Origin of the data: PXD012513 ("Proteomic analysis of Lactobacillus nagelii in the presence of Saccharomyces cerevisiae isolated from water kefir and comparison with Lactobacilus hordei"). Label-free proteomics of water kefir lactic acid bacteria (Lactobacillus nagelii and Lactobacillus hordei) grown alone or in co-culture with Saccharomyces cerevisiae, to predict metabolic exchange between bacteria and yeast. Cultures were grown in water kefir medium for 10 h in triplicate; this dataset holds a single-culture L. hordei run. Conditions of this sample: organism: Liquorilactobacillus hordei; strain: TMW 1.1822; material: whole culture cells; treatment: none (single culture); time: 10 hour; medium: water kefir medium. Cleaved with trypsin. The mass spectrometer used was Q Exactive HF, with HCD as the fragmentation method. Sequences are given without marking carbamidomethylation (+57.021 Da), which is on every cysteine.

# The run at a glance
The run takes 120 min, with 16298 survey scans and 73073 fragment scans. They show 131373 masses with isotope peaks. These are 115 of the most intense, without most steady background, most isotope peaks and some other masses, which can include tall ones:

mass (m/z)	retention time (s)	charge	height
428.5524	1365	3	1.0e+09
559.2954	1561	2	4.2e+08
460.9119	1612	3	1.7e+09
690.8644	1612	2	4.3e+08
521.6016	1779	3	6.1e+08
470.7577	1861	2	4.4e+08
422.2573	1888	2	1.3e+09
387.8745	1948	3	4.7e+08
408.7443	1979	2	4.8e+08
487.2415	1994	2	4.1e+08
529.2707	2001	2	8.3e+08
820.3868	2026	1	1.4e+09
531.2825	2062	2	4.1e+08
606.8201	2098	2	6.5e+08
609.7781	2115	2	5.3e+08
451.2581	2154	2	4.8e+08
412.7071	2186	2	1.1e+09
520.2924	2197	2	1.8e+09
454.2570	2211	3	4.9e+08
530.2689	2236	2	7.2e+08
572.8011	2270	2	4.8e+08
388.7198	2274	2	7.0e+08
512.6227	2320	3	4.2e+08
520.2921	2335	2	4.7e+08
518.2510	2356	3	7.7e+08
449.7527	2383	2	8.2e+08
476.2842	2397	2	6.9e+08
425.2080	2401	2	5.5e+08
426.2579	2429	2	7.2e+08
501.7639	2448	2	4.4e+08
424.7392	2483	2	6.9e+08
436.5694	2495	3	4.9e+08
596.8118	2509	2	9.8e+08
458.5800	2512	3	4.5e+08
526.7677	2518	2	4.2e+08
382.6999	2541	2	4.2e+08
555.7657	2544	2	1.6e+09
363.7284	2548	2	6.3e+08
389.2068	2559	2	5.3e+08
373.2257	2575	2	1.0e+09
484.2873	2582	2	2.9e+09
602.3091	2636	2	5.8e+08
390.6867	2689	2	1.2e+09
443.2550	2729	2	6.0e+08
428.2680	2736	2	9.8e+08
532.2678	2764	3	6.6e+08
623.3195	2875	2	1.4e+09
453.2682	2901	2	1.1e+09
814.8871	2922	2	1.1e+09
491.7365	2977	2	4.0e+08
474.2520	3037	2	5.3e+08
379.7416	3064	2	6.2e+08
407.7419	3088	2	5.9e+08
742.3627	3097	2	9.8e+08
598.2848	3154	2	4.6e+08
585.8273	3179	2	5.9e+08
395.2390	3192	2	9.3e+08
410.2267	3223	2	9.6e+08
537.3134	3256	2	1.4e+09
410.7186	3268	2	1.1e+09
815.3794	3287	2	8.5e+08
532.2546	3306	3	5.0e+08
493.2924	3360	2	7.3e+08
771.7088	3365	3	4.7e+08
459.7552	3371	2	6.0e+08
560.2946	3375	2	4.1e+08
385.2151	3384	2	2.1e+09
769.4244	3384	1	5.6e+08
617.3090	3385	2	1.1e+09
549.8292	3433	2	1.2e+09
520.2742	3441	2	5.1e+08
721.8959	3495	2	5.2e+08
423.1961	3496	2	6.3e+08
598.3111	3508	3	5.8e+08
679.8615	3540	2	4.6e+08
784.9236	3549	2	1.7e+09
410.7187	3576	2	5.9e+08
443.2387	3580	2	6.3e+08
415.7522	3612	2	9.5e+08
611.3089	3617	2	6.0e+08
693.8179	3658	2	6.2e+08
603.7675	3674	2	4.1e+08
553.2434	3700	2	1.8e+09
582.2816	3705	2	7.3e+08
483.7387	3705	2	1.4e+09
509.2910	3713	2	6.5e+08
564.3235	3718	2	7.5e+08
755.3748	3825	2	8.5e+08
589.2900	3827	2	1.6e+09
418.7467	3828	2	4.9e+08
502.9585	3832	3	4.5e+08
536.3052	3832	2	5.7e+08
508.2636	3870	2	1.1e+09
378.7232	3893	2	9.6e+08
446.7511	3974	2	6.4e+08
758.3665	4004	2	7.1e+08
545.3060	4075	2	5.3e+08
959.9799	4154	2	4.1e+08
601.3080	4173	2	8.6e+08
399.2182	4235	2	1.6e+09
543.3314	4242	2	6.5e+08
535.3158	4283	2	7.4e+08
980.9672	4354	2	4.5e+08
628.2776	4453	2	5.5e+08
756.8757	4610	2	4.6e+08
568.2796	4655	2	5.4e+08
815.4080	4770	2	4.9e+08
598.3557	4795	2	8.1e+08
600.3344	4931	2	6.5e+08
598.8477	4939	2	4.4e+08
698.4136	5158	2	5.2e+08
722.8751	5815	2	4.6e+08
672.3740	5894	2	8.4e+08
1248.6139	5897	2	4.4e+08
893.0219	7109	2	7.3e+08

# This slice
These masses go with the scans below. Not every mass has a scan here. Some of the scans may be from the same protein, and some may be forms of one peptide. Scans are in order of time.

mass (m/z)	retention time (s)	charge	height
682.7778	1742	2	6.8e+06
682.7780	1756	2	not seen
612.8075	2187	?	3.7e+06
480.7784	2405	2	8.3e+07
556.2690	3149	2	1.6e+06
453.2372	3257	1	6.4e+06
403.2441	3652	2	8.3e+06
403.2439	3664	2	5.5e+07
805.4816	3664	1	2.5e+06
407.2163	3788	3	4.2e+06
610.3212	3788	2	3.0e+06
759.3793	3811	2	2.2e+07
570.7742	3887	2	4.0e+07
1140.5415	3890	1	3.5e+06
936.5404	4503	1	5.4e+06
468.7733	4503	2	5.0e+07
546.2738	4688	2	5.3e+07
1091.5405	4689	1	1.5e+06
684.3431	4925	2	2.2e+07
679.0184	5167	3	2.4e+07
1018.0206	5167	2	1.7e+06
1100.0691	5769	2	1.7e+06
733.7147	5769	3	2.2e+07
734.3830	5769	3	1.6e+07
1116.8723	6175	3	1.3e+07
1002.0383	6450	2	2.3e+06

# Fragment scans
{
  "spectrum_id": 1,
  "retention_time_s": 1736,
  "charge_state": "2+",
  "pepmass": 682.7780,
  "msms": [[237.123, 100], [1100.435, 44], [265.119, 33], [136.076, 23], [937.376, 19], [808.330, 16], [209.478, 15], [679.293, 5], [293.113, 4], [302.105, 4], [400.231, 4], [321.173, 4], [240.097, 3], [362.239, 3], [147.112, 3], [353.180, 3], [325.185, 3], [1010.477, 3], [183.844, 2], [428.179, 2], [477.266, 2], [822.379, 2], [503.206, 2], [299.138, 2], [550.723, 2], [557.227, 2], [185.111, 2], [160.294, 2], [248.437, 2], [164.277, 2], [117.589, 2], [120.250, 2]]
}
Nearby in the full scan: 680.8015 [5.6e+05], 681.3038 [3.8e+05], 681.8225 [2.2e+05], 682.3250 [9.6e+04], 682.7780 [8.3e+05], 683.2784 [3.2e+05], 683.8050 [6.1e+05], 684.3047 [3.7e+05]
Plausible peptides:
  TYYEEDNESSK, probability 99%
From: Peptidase M13 (BSQ49_11725, A0A3Q8CTP1, Liquorilactobacillus hordei)
Annotated peaks: 237.123: a2 | 1100.435: y9 | 265.119: b2 | 136.076: imm. Y | 937.376: y8 | 808.330: y7 | 679.293: y6 | 293.113: int(YE) | 321.173: y3 | 147.112: y1 | 428.179: b3 | 550.723: y9^2 | 557.227: b4

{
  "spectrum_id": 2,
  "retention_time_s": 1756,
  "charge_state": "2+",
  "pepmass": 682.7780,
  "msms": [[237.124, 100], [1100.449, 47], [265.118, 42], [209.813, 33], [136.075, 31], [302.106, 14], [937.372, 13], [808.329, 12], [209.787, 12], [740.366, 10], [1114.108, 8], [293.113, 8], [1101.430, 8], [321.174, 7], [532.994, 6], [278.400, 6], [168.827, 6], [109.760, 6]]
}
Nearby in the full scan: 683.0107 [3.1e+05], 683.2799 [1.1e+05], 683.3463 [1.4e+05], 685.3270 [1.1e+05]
The same precursor as scan 1 and at about the same time. Recurring here: that scan's b2, y3, y7, y8 and y9.
Plausible peptides:
  TYYEEDNESSK, probability 90%
From: Peptidase M13 (BSQ49_11725, A0A3Q8CTP1, Liquorilactobacillus hordei)
Annotated peaks: 237.124: a2 | 1100.449: y9 | 265.118: b2 | 136.075: imm. Y | 937.372: y8 | 808.329: y7 | 293.113: int(YE) | 321.174: y3

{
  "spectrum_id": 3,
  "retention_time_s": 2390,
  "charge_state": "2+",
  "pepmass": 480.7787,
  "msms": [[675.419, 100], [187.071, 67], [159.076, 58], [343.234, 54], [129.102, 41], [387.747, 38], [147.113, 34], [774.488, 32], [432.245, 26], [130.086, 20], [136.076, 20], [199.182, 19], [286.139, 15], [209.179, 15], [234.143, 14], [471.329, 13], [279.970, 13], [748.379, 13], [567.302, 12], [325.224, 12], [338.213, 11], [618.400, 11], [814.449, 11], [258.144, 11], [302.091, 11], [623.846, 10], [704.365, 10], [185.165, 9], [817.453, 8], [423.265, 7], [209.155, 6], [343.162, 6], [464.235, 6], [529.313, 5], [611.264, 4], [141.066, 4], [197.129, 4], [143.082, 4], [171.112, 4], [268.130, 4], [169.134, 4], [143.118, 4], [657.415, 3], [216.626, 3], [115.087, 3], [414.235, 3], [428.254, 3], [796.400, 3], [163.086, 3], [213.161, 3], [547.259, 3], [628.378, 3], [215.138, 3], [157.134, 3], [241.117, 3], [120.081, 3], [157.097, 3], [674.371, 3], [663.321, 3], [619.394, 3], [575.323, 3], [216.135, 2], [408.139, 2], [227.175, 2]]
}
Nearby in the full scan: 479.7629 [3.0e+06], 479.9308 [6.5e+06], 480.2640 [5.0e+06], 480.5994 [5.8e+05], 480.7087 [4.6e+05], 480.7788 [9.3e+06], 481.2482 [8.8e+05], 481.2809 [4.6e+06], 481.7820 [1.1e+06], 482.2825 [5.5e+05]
Plausible peptides:
  DAVGFKPVK, probability 99%
From: Peptidase M13 (BSQ49_11725, A0A3Q8CTP1, Liquorilactobacillus hordei)
Annotated peaks: 675.419: y6 | 187.071: b2 | 159.076: a2 | 343.234: y3 | 129.102: y1-H2O | 387.747: y7^2 | 147.113: y1 | 774.488: y7 | 130.086: y1-NH3 | 286.139: b3 | 471.329: y4 | 325.224: y3-H2O | 338.213: y6^2 | 618.400: y5 | 814.449: b8 | 258.144: a3 | 423.265: y8^2 | 343.162: b4 | 197.129: int(PV) | 171.112: int(AV) | 268.130: b3-H2O | 169.134: int(PV-CO) | 143.118: int(AV-CO) | 120.081: imm. F | 157.097: int(VG)

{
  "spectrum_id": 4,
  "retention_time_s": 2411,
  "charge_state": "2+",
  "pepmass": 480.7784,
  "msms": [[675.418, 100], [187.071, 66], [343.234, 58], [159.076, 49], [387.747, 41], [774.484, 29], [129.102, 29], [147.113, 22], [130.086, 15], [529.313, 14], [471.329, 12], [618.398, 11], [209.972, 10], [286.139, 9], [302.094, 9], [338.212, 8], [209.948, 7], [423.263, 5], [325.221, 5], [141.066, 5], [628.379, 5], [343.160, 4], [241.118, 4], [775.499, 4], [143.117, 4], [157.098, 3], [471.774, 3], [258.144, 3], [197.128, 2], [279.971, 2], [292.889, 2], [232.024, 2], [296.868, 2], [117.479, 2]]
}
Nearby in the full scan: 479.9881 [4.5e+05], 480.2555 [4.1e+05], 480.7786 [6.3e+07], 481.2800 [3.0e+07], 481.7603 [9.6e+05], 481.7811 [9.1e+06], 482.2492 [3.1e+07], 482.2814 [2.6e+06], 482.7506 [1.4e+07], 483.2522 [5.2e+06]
The same precursor as scan 3 and at about the same time. The peaks in common include that scan's y3, y4, y5, y6, y6^2, y7, y7^2 and y8^2.
Plausible peptides:
  DAVGFKPVK, probability 99%
From: Peptidase M13 (BSQ49_11725, A0A3Q8CTP1, Liquorilactobacillus hordei)
Annotated peaks: 675.418: y6 | 187.071: b2 | 343.234: y3 | 159.076: a2 | 387.747: y7^2 | 774.484: y7 | 129.102: y1-H2O | 147.113: y1 | 130.086: y1-NH3 | 471.329: y4 | 618.398: y5 | 286.139: b3 | 338.212: y6^2 | 423.263: y8^2 | 325.221: y3-H2O | 343.160: b4 | 157.098: int(VG) | 471.774: precursor-H2O^2 | 258.144: a3 | 197.128: int(PV)

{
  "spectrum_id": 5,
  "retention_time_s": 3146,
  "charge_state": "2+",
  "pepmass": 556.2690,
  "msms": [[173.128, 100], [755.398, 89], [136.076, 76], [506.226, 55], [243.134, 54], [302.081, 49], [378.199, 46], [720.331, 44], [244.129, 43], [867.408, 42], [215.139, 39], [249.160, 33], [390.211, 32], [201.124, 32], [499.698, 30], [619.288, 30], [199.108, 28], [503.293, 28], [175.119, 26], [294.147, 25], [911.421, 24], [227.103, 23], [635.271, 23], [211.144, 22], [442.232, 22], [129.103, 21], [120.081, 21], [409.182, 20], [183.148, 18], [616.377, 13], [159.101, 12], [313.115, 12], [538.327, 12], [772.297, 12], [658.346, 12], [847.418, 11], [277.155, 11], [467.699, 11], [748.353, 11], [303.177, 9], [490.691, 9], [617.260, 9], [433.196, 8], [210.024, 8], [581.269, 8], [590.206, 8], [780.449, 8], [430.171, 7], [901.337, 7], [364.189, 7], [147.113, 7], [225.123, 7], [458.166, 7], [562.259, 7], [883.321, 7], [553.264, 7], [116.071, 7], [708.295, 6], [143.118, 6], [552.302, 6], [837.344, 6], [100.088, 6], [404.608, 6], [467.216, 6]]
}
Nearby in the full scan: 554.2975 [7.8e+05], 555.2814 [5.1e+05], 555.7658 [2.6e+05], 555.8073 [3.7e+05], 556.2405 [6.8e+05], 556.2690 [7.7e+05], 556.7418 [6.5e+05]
Plausible peptides:
  SIYLEPDM(ox)K, probability 99%
From: Peptidase M13 (BSQ49_11725, A0A3Q8CTP1, Liquorilactobacillus hordei)
Annotated peaks: 173.128: a2 | 136.076: imm. Y | 506.226: y4 | 201.124: b2 | 294.147: y2 | 911.421: y7 | 635.271: y5 | 442.232: y4-CH4SO | 129.103: y1-H2O | 409.182: y3 | 847.418: y7-CH4SO | 748.353: y6 | 617.260: y5-H2O | 364.189: b3 | 147.113: y1

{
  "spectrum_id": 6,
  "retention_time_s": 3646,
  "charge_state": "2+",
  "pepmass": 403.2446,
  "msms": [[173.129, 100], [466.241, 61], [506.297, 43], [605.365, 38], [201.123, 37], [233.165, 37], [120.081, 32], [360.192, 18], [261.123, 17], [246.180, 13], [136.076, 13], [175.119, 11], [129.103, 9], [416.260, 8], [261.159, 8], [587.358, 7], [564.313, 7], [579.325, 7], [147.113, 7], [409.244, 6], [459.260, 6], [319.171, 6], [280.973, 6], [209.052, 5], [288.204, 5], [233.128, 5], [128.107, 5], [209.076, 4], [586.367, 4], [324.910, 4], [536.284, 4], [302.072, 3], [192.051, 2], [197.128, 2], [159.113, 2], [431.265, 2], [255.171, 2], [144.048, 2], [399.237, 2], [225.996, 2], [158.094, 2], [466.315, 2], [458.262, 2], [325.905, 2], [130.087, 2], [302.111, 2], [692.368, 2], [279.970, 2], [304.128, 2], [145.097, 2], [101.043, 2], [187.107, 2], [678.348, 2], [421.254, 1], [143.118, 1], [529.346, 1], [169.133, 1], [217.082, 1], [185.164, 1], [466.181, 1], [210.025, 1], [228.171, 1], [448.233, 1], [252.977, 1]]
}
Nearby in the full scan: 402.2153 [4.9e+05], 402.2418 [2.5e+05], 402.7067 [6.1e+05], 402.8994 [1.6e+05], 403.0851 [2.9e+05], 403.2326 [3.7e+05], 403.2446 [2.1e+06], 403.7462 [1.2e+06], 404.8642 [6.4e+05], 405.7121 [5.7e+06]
Plausible peptides:
  SIVPYVK, probability 99%
From: Peptidase M13 (BSQ49_11725, A0A3Q8CTP1, Liquorilactobacillus hordei)
Annotated peaks: 173.129: a2 | 506.297: y4 | 605.365: y5 | 201.123: b2 | 360.192: int(VPY) | 261.123: int(PY) | 246.180: y2 | 136.076: imm. Y | 129.103: y1-H2O | 147.113: y1 | 409.244: y3 | 459.260: int(VPYV) | 233.128: int(PY-CO) | 197.128: int(VP) | 130.087: y1-NH3 | 169.133: int(VP-CO) | 228.171: y2-H2O
Probable co-eluting peptide: KLSEYGLQLR (3+), giving 175.119: y1 | 288.204: y2 | 416.260: y3 | 458.262: b4 | 529.346: y4 | 586.367: y5 | 678.348: b6

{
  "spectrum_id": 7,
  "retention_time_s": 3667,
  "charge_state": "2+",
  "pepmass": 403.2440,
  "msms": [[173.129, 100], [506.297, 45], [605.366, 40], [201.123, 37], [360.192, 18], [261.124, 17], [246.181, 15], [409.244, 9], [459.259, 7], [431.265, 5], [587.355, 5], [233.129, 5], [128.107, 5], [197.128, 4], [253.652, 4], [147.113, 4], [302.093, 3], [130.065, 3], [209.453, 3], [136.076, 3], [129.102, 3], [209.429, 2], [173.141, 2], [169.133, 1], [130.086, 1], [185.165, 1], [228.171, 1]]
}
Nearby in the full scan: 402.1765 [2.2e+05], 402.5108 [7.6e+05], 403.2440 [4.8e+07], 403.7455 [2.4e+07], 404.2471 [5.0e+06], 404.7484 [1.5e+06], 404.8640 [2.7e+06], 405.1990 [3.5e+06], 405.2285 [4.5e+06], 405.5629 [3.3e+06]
Same precursor as scan 6 and at about the same time. Recurring here: scan 6's b2, y1, y2, y3, y4 and y5.
Plausible peptides:
  SIVPYVK, probability 99%
From: Peptidase M13 (BSQ49_11725, A0A3Q8CTP1, Liquorilactobacillus hordei)
Annotated peaks: 173.129: a2 | 506.297: y4 | 605.366: y5 | 201.123: b2 | 360.192: int(VPY) | 261.124: int(PY) | 246.181: y2 | 409.244: y3 | 459.259: int(VPYV) | 233.129: int(PY-CO) | 197.128: int(VP) | 253.652: y4^2 | 147.113: y1 | 136.076: imm. Y | 129.102: y1-H2O | 169.133: int(VP-CO) | 130.086: y1-NH3 | 228.171: y2-H2O

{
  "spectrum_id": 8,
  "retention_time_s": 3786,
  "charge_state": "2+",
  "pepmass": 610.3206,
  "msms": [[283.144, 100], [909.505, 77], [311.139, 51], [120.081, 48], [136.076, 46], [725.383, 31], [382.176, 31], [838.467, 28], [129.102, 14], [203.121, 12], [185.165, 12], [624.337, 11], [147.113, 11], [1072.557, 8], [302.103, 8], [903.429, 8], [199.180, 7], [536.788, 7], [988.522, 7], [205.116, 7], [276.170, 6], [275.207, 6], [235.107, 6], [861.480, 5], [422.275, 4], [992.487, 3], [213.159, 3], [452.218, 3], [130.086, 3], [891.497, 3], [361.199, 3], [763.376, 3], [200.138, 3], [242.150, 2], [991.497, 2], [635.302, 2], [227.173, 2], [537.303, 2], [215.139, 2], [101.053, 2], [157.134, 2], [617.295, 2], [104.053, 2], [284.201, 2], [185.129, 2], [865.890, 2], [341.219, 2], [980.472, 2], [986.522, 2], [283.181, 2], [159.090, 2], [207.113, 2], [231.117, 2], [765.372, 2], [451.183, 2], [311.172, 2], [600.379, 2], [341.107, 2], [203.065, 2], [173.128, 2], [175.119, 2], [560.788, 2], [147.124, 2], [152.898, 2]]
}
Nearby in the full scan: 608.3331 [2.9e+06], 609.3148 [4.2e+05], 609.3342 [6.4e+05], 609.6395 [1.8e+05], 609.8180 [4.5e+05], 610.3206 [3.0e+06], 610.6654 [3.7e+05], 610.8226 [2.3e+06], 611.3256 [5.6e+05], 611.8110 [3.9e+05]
Plausible peptides:
  FYALTSDFKK, probability 99%
From: Peptidase M13 (BSQ49_11725, A0A3Q8CTP1, Liquorilactobacillus hordei)
Annotated peaks: 283.144: a2 | 909.505: y8 | 311.139: b2 | 120.081: imm. F | 136.076: imm. Y | 725.383: y6 | 382.176: b3 | 838.467: y7 | 129.102: y1-H2O | 624.337: y5 | 147.113: y1 | 1072.557: y9 | 536.788: y9^2 | 276.170: int(FK) | 275.207: y2 | 235.107: int(YA) | 422.275: y3 | 130.086: y1-NH3 | 891.497: y8-H2O | 537.303: y4 | 215.139: int(LT) | 157.134: int(AL-CO) | 185.129: int(AL) | 207.113: int(YA-CO) | 451.183: int(TSDF) | 203.065: int(SD)

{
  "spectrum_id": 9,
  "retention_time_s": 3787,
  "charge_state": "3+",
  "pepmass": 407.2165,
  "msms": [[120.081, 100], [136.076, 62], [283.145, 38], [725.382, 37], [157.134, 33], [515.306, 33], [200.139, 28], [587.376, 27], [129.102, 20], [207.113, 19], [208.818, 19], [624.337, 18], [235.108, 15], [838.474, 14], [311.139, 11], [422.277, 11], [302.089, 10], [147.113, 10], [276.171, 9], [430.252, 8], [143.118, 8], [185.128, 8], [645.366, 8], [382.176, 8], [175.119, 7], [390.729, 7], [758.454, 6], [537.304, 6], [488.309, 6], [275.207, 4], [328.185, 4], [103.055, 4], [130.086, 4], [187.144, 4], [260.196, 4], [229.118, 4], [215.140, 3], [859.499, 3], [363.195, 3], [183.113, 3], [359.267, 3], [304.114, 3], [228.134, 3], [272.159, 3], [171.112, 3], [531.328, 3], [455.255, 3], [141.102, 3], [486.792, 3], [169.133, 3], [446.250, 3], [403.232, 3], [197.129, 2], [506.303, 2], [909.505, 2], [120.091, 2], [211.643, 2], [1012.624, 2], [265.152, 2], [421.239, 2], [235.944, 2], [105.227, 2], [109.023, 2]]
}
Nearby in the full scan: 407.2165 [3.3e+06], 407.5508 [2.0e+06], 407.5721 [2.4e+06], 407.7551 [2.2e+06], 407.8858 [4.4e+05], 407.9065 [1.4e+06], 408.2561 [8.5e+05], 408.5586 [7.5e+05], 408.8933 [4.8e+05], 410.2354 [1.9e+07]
Same neutral mass as scan 8, in a different charge state and at about the same time. Shared peaks include that scan's y1, y2, y3, y4, y5, y6, y7 and y8.
Plausible peptides:
  FYALTSDFKK, probability 99%
From: Peptidase M13 (BSQ49_11725, A0A3Q8CTP1, Liquorilactobacillus hordei)
Annotated peaks: 120.081: imm. F | 136.076: imm. Y | 283.145: a2 | 725.382: y6 | 157.134: int(AL-CO) | 129.102: y1-H2O | 207.113: int(YA-CO) | 624.337: y5 | 235.108: int(YA) | 838.474: y7 | 311.139: b2 | 422.277: y3 | 147.113: y1 | 276.171: int(FK) | 185.128: int(AL) | 382.176: b3 | 537.304: y4 | 275.207: y2 | 130.086: y1-NH3 | 187.144: int(LT-CO) | 215.140: int(LT) | 363.195: y6^2 | 304.114: int(TSD) | 455.255: y8^2 | 446.250: y8-H2O^2 | 197.129: int(LT-H2O) | 909.505: y8 | 211.643: y3^2

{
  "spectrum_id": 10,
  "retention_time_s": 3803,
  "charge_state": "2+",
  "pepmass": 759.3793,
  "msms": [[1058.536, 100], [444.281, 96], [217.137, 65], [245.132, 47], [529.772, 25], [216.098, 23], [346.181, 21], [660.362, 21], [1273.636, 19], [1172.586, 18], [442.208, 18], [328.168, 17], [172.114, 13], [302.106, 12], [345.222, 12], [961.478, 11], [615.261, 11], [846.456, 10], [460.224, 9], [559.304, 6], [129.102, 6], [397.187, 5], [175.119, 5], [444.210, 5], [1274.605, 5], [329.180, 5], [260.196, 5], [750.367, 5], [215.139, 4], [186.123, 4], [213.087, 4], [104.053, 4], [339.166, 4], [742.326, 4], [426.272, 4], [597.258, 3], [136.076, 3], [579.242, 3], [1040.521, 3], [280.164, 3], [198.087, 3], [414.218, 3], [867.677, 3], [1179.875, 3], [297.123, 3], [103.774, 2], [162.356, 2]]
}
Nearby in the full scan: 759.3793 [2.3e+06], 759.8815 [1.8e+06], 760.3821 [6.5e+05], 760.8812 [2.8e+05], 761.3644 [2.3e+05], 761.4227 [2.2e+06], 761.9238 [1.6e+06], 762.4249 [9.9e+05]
Plausible peptides:
  MLTNPDSVTDPSLK, probability 99%
From: Peptidase M13 (BSQ49_11725, A0A3Q8CTP1, Liquorilactobacillus hordei)
Annotated peaks: 1058.536: y10 | 444.281: y4 | 217.137: a2 | 245.132: b2 | 529.772: y10^2 | 216.098: int(TN) | 346.181: b3 | 660.362: y6 | 1273.636: y12 | 1172.586: y11 | 442.208: b4-H2O | 328.168: b3-H2O | 961.478: y9 | 615.261: int(PDSVTD) | 846.456: y8 | 460.224: b4 | 559.304: y5 | 129.102: y1-H2O | 329.180: int(LTN) | 260.196: y2 | 750.367: precursor-H2O^2 | 215.139: int(LT) | 213.087: int(PD) | 104.053: imm. M | 426.272: y4-H2O | 1040.521: y10-H2O | 198.087: int(TN-H2O)

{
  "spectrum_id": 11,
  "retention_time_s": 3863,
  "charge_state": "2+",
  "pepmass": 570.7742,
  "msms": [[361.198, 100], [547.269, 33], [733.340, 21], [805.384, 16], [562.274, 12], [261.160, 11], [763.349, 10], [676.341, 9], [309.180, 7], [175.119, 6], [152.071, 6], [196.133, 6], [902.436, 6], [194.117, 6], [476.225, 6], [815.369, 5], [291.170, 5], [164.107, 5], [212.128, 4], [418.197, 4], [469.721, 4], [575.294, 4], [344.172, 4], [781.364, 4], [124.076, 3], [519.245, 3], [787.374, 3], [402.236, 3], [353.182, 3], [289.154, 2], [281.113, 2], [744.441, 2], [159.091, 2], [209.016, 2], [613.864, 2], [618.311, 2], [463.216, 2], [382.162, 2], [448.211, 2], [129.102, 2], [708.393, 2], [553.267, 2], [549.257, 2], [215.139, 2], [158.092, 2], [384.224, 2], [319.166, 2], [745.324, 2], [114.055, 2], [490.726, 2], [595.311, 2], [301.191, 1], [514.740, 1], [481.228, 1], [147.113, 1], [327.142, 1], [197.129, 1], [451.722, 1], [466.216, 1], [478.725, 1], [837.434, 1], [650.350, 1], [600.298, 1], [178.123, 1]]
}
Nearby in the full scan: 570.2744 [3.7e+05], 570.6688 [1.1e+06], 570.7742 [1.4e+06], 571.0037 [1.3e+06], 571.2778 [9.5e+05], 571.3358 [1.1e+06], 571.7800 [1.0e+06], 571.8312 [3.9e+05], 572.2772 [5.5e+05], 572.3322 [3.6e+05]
Plausible peptides:
  DSTELADYVK, probability 90%
From: Peptidase M13 (BSQ49_11725, A0A3Q8CTP1, Liquorilactobacillus hordei)
Annotated peaks: 289.154: y5-H2O^2 | 129.102: y1-H2O | 708.393: y6 | 595.311: y5 | 147.113: y1 | 837.434: y7

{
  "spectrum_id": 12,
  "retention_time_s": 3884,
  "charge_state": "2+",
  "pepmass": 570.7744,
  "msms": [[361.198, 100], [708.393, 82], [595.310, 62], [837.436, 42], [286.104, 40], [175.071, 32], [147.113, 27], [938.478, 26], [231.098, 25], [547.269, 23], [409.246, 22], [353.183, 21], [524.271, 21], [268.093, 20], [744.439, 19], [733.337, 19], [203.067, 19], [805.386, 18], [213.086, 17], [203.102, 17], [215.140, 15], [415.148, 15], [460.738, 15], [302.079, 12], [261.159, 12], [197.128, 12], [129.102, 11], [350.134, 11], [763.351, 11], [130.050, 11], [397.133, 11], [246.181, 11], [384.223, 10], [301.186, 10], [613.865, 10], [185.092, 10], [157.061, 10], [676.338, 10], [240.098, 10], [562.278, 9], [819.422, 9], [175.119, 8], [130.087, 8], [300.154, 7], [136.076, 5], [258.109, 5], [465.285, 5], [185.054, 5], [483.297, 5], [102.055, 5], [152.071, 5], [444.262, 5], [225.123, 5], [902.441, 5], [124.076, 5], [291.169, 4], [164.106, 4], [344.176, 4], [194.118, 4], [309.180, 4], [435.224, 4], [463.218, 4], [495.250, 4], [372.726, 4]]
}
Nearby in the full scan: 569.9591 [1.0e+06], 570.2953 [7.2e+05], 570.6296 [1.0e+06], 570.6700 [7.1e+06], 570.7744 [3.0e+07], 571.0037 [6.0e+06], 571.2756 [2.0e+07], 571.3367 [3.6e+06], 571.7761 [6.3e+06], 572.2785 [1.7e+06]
The same precursor as scan 11 and at about the same time. The peaks in common include that scan's y1, y5, y6 and y7.
Plausible peptides:
  DSTELADYVK, probability 99%
From: Peptidase M13 (BSQ49_11725, A0A3Q8CTP1, Liquorilactobacillus hordei)
Annotated peaks: 708.393: y6 | 595.310: y5 | 837.436: y7 | 286.104: b3-H2O | 175.071: a2 | 147.113: y1 | 938.478: y8 | 231.098: int(TE) | 409.246: y3 | 524.271: y4 | 203.067: b2 | 213.086: int(TE-H2O) | 203.102: int(TE-CO) | 415.148: b4-H2O | 460.738: y8-H2O^2 | 129.102: y1-H2O | 350.134: int(ADY) | 246.181: y2 | 819.422: y7-H2O | 130.087: y1-NH3 | 300.154: int(LAD) | 136.076: imm. Y | 185.054: b2-H2O | 102.055: imm. E | 463.218: int(LADY)

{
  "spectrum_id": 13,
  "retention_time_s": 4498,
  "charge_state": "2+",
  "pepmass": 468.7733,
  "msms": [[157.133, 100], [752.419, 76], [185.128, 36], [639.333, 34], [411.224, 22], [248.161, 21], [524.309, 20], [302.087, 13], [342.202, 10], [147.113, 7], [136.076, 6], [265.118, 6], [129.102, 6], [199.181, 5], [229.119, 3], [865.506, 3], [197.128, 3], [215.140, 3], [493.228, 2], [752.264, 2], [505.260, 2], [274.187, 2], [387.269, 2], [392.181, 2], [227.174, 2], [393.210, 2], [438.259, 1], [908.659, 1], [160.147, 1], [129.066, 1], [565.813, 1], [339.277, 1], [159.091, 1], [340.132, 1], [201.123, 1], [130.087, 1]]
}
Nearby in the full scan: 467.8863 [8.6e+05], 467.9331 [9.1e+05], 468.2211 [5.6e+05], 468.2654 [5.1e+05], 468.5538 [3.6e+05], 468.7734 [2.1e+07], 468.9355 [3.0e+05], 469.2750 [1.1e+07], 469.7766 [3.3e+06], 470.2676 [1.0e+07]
Plausible peptides:
  ALLDIYTK, probability 99%
From: Peptidase M13 (BSQ49_11725, A0A3Q8CTP1, Liquorilactobacillus hordei)
Annotated peaks: 157.133: a2 | 752.419: y6 | 185.128: b2 | 639.333: y5 | 411.224: y3 | 248.161: y2 | 524.309: y4 | 342.202: int(LLD) | 147.113: y1 | 136.076: imm. Y | 265.118: int(YT) | 129.102: y1-H2O | 199.181: int(LL-CO) | 229.119: int(LD) | 865.506: y7 | 493.228: int(DIYT) | 392.181: int(DIY) | 227.174: int(LL) | 393.210: y3-H2O | 201.123: int(LD-CO) | 130.087: y1-NH3

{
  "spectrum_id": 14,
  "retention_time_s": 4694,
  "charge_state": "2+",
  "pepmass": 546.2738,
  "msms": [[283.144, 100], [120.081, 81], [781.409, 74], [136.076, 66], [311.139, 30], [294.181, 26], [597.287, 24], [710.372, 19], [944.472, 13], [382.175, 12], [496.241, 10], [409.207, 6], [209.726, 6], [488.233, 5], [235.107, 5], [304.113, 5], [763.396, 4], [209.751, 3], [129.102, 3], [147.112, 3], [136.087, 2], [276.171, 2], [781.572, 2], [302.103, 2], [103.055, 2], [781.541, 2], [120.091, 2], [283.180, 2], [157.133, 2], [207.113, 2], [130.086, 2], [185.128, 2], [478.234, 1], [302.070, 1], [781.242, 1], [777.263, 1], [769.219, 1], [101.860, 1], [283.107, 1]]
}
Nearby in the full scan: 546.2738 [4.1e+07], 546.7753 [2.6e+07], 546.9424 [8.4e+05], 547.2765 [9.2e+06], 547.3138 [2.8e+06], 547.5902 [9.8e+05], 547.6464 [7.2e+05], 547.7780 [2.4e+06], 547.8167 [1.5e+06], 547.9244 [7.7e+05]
Compared with scan 8, this peptide measures about 128.09 Da lighter. The peaks in common include scan 8's b2, b3 and y1. Moved by the same mass: scan 8's y3 to 294.181 (y2 here), y4 to 409.207 (y3 here), y5 to 496.241 (y4 here), y6 to 597.287 (y5 here), y7 to 710.372 (y6 here).
Plausible peptides:
  FYALTSDFK, probability 99%
From: Peptidase M13 (BSQ49_11725, A0A3Q8CTP1, Liquorilactobacillus hordei)
Annotated peaks: 283.144: a2 | 120.081: imm. F | 781.409: y7 | 136.076: imm. Y | 311.139: b2 | 294.181: y2 | 597.287: y5 | 710.372: y6 | 944.472: y8 | 382.175: b3 | 496.241: y4 | 409.207: y3 | 235.107: int(YA) | 304.113: int(TSD) | 763.396: y7-H2O | 129.102: y1-H2O | 147.112: y1 | 276.171: y2-H2O | 157.133: int(AL-CO) | 207.113: int(YA-CO) | 130.086: y1-NH3 | 185.128: int(AL) | 478.234: y4-H2O

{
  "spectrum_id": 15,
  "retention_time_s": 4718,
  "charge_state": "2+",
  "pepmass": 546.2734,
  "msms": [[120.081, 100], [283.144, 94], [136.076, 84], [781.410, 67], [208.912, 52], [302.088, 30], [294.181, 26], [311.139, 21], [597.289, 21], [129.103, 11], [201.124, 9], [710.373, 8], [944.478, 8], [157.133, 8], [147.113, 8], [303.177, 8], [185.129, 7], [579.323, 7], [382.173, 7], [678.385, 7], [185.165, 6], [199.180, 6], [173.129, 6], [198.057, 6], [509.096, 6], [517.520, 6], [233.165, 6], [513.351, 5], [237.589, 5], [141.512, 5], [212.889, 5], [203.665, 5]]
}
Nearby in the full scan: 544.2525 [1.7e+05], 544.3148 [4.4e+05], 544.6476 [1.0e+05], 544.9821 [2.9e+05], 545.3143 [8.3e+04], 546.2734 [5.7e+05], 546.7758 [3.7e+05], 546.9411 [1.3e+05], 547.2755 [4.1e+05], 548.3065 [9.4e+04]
Same precursor as scan 14 and at about the same time. Shared peaks include that scan's b2, b3, y1, y2, y5, y6, y7 and y8.
Plausible peptides:
  FYALTSDFK, probability 99%
From: Peptidase M13 (BSQ49_11725, A0A3Q8CTP1, Liquorilactobacillus hordei)
Annotated peaks: 120.081: imm. F | 283.144: a2 | 136.076: imm. Y | 781.410: y7 | 294.181: y2 | 311.139: b2 | 597.289: y5 | 129.103: y1-H2O | 710.373: y6 | 944.478: y8 | 157.133: int(AL-CO) | 147.113: y1 | 185.129: int(AL) | 382.173: b3

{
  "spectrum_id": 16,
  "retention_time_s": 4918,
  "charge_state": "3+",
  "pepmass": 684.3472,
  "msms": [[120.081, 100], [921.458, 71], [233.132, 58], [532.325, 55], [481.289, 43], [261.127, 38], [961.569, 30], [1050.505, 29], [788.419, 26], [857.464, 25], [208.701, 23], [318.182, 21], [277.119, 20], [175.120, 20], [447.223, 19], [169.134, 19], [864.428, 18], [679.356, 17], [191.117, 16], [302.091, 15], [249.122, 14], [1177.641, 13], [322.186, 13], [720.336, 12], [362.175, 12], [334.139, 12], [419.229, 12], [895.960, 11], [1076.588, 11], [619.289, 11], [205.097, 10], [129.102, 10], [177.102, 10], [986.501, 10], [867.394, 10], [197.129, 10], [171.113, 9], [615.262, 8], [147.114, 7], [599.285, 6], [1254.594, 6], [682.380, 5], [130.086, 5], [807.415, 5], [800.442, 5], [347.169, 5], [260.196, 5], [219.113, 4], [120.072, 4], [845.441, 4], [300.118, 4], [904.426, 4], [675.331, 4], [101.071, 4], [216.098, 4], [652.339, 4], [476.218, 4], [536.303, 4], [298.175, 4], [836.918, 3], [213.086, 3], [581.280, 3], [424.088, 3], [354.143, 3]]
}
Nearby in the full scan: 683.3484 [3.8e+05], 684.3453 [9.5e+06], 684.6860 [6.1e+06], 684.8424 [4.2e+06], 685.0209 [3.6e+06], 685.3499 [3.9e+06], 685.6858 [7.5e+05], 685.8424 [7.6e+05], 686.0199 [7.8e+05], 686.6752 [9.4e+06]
Plausible peptides:
  M(ox)LTNPDSVTDPSLKEFIK, probability 99%
From: Peptidase M13 (BSQ49_11725, A0A3Q8CTP1, Liquorilactobacillus hordei)
Annotated peaks: 120.081: imm. F | 233.132: a2 | 481.289: y8^2 | 261.127: b2 | 961.569: y8 | 788.419: y14^2 | 1177.641: y10 | 362.175: b3 | 895.960: y16^2 | 1076.588: y9 | 129.102: y1-H2O | 197.129: b2-CH4SO | 615.262: int(PDSVTD) | 147.114: y1 | 682.380: y12^2 | 130.086: y1-NH3 | 260.196: y2 | 845.441: y15^2 | 300.118: int(PDS) | 476.218: b4 | 536.303: y4 | 298.175: b3-CH4SO | 836.918: y15-NH3^2
Probable co-eluting peptide: LGFEGGQM(ox)PLFR (2+), giving 171.113: b2 | 175.120: y1 | 318.182: b3 | 322.186: y2 | 447.223: b4 | 532.325: y4 | 679.356: y5 | 807.415: y6 | 921.458: y8 | 1050.505: y9 | 1254.594: y11

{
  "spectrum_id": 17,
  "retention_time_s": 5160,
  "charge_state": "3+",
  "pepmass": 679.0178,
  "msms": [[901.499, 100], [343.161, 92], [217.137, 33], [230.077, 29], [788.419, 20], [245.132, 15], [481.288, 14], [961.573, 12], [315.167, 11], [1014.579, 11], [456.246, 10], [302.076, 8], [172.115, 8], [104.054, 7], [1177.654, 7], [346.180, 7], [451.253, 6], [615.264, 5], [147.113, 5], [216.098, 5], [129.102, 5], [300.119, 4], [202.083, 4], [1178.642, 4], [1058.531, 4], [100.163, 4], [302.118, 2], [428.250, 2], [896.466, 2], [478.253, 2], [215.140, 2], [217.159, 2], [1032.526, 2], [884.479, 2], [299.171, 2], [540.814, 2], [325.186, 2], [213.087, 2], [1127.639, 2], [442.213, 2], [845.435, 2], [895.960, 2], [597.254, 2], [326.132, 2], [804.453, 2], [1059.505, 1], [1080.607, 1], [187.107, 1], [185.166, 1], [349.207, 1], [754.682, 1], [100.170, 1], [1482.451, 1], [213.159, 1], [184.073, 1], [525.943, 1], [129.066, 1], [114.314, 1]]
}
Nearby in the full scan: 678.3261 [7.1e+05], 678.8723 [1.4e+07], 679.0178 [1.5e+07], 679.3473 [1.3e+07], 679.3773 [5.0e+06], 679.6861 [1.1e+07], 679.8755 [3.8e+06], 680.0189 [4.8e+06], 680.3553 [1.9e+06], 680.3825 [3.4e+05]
Relative to scan 16, the neutral mass is about 15.99 Da lighter. Recurring here: scan 16's y1, y8, y8^2, y10, y14^2, y15^2 and y16^2. Moved by the same mass: that scan's b2 to 245.132, b3 to 346.180.
Plausible peptides:
  MLTNPDSVTDPSLKEFIK, probability 90%
From: Peptidase M13 (BSQ49_11725, A0A3Q8CTP1, Liquorilactobacillus hordei)
Annotated peaks: 217.137: a2 | 788.419: y14^2 | 245.132: b2 | 481.288: y8^2 | 961.573: y8 | 104.054: imm. M | 1177.654: y10 | 346.180: b3 | 615.264: int(PDSVTD) | 147.113: y1 | 129.102: y1-H2O | 300.119: int(PDS) | 896.466: y16^2+i | 442.213: b4-H2O | 845.435: y15^2 | 895.960: y16^2

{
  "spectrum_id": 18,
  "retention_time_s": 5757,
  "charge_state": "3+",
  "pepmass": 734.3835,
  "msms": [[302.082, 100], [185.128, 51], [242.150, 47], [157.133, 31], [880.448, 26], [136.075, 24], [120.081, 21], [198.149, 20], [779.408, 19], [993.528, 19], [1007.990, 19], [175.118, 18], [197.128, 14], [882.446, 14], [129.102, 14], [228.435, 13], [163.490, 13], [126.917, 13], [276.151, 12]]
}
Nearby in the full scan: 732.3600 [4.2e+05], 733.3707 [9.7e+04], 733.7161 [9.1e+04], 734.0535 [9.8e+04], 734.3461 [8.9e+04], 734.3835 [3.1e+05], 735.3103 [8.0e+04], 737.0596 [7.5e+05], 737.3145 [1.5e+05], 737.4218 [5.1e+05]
Plausible peptides:
  LAGYSADATDKIITGTLAFDR as its M+2 isotope, probability 90%
From: Peptidase M13 (BSQ49_11725, A0A3Q8CTP1, Liquorilactobacillus hordei)
Annotated peaks: 185.128: b2 | 242.150: b3 | 157.133: a2 | 880.448: y8 | 136.075: imm. Y | 120.081: imm. F | 779.408: y7 | 993.528: y9 | 1007.990: y19^2 | 175.118: y1

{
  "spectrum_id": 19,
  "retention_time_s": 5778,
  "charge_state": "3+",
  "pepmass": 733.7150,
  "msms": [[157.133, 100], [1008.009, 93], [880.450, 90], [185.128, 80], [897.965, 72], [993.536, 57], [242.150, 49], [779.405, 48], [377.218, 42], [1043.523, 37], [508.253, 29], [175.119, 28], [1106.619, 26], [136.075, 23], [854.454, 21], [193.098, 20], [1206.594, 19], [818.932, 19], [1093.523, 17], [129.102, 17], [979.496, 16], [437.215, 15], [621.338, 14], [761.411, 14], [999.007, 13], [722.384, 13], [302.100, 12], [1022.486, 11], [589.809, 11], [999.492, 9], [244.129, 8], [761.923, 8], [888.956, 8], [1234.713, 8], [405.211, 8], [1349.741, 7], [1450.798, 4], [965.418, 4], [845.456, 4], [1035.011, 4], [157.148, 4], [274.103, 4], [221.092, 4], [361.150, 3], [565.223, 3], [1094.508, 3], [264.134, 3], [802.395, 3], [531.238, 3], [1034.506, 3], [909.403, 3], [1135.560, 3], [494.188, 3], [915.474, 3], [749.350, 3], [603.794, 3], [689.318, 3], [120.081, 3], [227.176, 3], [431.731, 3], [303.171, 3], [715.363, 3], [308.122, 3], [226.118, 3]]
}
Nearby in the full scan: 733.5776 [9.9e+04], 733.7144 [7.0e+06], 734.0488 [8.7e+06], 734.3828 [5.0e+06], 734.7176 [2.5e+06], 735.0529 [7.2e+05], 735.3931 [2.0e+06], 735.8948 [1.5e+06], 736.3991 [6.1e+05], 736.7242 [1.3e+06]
Plausible peptides:
  LAGYSADATDKIITGTLAFDR, probability 99%
From: Peptidase M13 (BSQ49_11725, A0A3Q8CTP1, Liquorilactobacillus hordei)
Annotated peaks: 157.133: a2 | 1008.009: y19^2 | 880.450: y8 | 185.128: b2 | 897.965: y17^2 | 993.536: y9 | 242.150: b3 | 779.405: y7 | 377.218: a4 | 1043.523: y20^2 | 508.253: y4 | 175.119: y1 | 1106.619: y10 | 136.075: imm. Y | 854.454: y16^2 | 193.098: int(GY-CO) | 1206.594: b12 | 818.932: y15^2 | 1093.523: b11 | 979.496: y18^2 | 437.215: y3 | 621.338: y5 | 761.411: y14^2 | 999.007: y19-H2O^2 | 722.384: y6 | 999.492: y19-NH3^2 | 244.129: int(DK) | 888.956: y17-H2O^2 | 1234.713: y11 | 405.211: b4 | 1349.741: y12 | 1450.798: y13 | 965.418: b10 | 1035.011: y20-NH3^2 | 274.103: int(SAD) | 221.092: int(GY) | 749.350: b8 | 120.081: imm. F | 227.176: int(II) | 431.731: y8-H2O^2 | 308.122: int(GYS)

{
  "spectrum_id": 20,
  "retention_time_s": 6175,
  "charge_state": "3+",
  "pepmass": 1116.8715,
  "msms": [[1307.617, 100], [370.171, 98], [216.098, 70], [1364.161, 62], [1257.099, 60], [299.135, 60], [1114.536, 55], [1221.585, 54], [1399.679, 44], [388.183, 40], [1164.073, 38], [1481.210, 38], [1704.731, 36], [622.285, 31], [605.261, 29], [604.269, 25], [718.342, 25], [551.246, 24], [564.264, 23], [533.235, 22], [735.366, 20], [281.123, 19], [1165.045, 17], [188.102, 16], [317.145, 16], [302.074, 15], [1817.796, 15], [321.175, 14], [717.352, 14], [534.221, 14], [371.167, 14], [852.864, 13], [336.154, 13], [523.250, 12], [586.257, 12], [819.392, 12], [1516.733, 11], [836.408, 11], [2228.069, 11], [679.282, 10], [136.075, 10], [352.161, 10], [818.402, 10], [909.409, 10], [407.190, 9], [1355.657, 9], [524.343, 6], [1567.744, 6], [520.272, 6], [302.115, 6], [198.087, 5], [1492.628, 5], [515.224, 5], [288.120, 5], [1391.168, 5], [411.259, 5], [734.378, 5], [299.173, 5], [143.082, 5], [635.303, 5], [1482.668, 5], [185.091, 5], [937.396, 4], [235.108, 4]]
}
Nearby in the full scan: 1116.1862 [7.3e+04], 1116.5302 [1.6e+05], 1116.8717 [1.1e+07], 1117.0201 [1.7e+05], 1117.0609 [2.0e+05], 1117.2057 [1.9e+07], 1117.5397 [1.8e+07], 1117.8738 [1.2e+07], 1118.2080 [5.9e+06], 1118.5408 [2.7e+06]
Plausible peptides:
  NTTAYALTADVPSLILPDKTYYEEDNESSK, probability 99%
From: Peptidase M13 (BSQ49_11725, A0A3Q8CTP1, Liquorilactobacillus hordei)
Annotated peaks: 1307.617: y23^2 | 370.171: b4-H2O | 216.098: b2 | 1364.161: y24^2 | 1257.099: y22^2 | 299.135: b3-H2O | 1114.536: y19^2 | 1221.585: y21^2 | 1399.679: y25^2 | 388.183: b4 | 1164.073: y20^2 | 1481.210: y26^2 | 1704.731: y14 | 622.285: b6 | 605.261: b6-NH3 | 604.269: b6-H2O | 718.342: b7-NH3 | 551.246: b5 | 564.264: y5 | 533.235: b5-H2O | 735.366: b7 | 188.102: a2 | 317.145: b3 | 1817.796: y15 | 321.175: y3 | 717.352: b7-H2O | 534.221: b5-NH3 | 852.864: y14^2 | 336.154: int(TAY) | 523.250: a5 | 819.392: b8-NH3 | 1516.733: y27^2 | 836.408: b8 | 2228.069: y19 | 679.282: y6 | 136.075: imm. Y | 818.402: b8-H2O | 909.409: y15^2 | 407.190: int(TAYA) | 1355.657: y24-NH3^2 | 524.343: int(PSLIL) | 198.087: b2-H2O | 1492.628: y12 | 288.120: int(TAD) | 1391.168: y25-NH3^2 | 411.259: int(PSLI) | 185.091: int(PS) | 235.108: int(AY)

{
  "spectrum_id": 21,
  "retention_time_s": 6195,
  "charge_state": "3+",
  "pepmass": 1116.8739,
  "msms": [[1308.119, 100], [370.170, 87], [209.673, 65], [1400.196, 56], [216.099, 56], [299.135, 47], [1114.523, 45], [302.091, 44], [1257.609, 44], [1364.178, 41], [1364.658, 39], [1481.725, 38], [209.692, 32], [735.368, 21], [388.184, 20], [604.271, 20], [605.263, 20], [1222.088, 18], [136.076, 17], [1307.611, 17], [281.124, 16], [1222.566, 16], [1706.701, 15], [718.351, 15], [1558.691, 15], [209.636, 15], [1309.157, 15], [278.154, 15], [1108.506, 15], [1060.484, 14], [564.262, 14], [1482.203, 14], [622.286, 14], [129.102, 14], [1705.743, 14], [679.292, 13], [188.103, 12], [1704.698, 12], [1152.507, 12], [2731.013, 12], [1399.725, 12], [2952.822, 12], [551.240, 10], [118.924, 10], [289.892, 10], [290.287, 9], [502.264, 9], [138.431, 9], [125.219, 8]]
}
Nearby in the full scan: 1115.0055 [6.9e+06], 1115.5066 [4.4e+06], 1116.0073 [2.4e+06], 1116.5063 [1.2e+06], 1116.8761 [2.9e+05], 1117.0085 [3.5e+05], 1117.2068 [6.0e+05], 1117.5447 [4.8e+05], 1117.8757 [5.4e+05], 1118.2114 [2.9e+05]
The same precursor as scan 20 and at about the same time. Recurring here: scan 20's b6, b7, y5, y6, y14, y19^2, y23^2 and y24^2.
Plausible peptides:
  NTTAYALTADVPSLILPDKTYYEEDNESSK, probability 90%
From: Peptidase M13 (BSQ49_11725, A0A3Q8CTP1, Liquorilactobacillus hordei)
Annotated peaks: 370.170: b4-H2O | 216.099: b2 | 299.135: b3-H2O | 1114.523: y19^2 | 1364.178: y24^2 | 735.368: b7 | 388.184: b4 | 604.271: b6-H2O | 605.263: b6-NH3 | 136.076: imm. Y | 1307.611: y23^2 | 718.351: b7-NH3 | 564.262: y5 | 622.286: b6 | 129.102: y1-H2O | 679.292: y6 | 188.103: a2 | 1704.698: y14 | 551.240: b5

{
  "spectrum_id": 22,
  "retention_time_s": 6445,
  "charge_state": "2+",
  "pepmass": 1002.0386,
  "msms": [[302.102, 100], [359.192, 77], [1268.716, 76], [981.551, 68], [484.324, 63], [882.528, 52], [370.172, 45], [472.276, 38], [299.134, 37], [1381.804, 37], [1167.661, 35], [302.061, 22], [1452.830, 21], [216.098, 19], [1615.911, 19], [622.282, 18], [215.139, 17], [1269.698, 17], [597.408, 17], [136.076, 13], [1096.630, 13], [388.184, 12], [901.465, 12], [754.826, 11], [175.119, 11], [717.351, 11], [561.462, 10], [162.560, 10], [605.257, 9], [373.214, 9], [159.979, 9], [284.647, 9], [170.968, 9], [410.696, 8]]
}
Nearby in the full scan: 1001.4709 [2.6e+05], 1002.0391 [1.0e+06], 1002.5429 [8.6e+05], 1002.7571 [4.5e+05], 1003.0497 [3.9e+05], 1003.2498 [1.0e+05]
Relative to scan 20, this peptide measures about 1345.53 Da lighter. Shared peaks include scan 20's b2, b4 and b6. Moved by the same mass: that scan's y14 to 359.192 (y3 here), y15 to 472.276 (y4 here), y19 to 882.528 (y8 here).
Plausible peptides:
  NTTAYALTADVPSLILPDK, probability 99%
From: Peptidase M13 (BSQ49_11725, A0A3Q8CTP1, Liquorilactobacillus hordei)
Annotated peaks: 359.192: y3 | 1268.716: y12 | 882.528: y8 | 370.172: b4-H2O | 472.276: y4 | 299.134: b3-H2O | 1381.804: y13 | 1167.661: y11 | 1452.830: y14 | 216.098: b2 | 622.282: b6 | 215.139: int(LT) | 136.076: imm. Y | 1096.630: y10 | 388.184: b4 | 717.351: b7-H2O | 605.257: b6-NH3

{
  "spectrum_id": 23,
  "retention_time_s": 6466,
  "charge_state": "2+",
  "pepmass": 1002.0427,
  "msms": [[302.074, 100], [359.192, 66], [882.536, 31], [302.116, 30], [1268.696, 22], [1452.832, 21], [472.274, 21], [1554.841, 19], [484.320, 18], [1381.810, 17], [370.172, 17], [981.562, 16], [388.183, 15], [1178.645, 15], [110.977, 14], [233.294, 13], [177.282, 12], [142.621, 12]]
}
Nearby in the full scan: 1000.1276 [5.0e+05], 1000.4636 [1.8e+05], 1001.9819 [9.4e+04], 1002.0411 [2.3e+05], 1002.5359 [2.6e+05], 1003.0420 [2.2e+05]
Same precursor as scan 22 and at about the same time. Shared peaks include that scan's b4, y3, y4, y8, y12, y13 and y14.
Plausible peptides:
  NTTAYALTADVPSLILPDK, probability 90%
From: Peptidase M13 (BSQ49_11725, A0A3Q8CTP1, Liquorilactobacillus hordei)
Annotated peaks: 359.192: y3 | 882.536: y8 | 1268.696: y12 | 1452.832: y14 | 472.274: y4 | 1381.810: y13 | 370.172: b4-H2O | 388.183: b4

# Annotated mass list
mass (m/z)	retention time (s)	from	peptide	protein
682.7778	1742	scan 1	TYYEEDNESSK	Peptidase M13 (A0A3Q8CTP1)
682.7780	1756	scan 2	TYYEEDNESSK	Peptidase M13 (A0A3Q8CTP1)
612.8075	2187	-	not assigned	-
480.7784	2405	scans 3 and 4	DAVGFKPVK	Peptidase M13 (A0A3Q8CTP1)
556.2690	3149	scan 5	SIYLEPDM(ox)K	Peptidase M13 (A0A3Q8CTP1)
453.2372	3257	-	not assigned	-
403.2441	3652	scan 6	SIVPYVK	Peptidase M13 (A0A3Q8CTP1)
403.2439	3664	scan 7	SIVPYVK	Peptidase M13 (A0A3Q8CTP1)
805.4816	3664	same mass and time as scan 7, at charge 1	SIVPYVK	Peptidase M13 (A0A3Q8CTP1)
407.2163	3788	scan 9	FYALTSDFKK	Peptidase M13 (A0A3Q8CTP1)
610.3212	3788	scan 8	FYALTSDFKK	Peptidase M13 (A0A3Q8CTP1)
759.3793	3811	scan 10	MLTNPDSVTDPSLK	Peptidase M13 (A0A3Q8CTP1)
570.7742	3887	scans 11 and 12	DSTELADYVK	Peptidase M13 (A0A3Q8CTP1)
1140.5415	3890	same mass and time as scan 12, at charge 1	DSTELADYVK	Peptidase M13 (A0A3Q8CTP1)
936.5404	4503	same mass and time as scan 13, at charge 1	ALLDIYTK	Peptidase M13 (A0A3Q8CTP1)
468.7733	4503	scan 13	ALLDIYTK	Peptidase M13 (A0A3Q8CTP1)
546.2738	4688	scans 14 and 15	FYALTSDFK	Peptidase M13 (A0A3Q8CTP1)
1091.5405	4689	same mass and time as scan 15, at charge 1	FYALTSDFK	Peptidase M13 (A0A3Q8CTP1)
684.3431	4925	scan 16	M(ox)LTNPDSVTDPSLKEFIK	Peptidase M13 (A0A3Q8CTP1)
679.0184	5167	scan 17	MLTNPDSVTDPSLKEFIK	Peptidase M13 (A0A3Q8CTP1)
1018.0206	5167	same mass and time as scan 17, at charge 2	MLTNPDSVTDPSLKEFIK	Peptidase M13 (A0A3Q8CTP1)
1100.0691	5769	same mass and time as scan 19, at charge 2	LAGYSADATDKIITGTLAFDR	Peptidase M13 (A0A3Q8CTP1)
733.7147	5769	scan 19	LAGYSADATDKIITGTLAFDR	Peptidase M13 (A0A3Q8CTP1)
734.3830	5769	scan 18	LAGYSADATDKIITGTLAFDR as its M+2 isotope	Peptidase M13 (A0A3Q8CTP1)
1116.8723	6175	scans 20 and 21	NTTAYALTADVPSLILPDKTYYEEDNESSK	Peptidase M13 (A0A3Q8CTP1)
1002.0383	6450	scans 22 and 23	NTTAYALTADVPSLILPDK	Peptidase M13 (A0A3Q8CTP1)

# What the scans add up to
- Scans 1, 2, 3, 4, 5, 6, 7, 8, 9, 10, 11, 12, 13, 14, 15, 16, 17, 18, 19, 20, 21, 22 and 23: 13 peptides of Peptidase M13 (BSQ49_11725, A0A3Q8CTP1, Liquorilactobacillus hordei). These scans cover residues 56-83, 85-93, 125-171 and 179-216 of its 635 residues.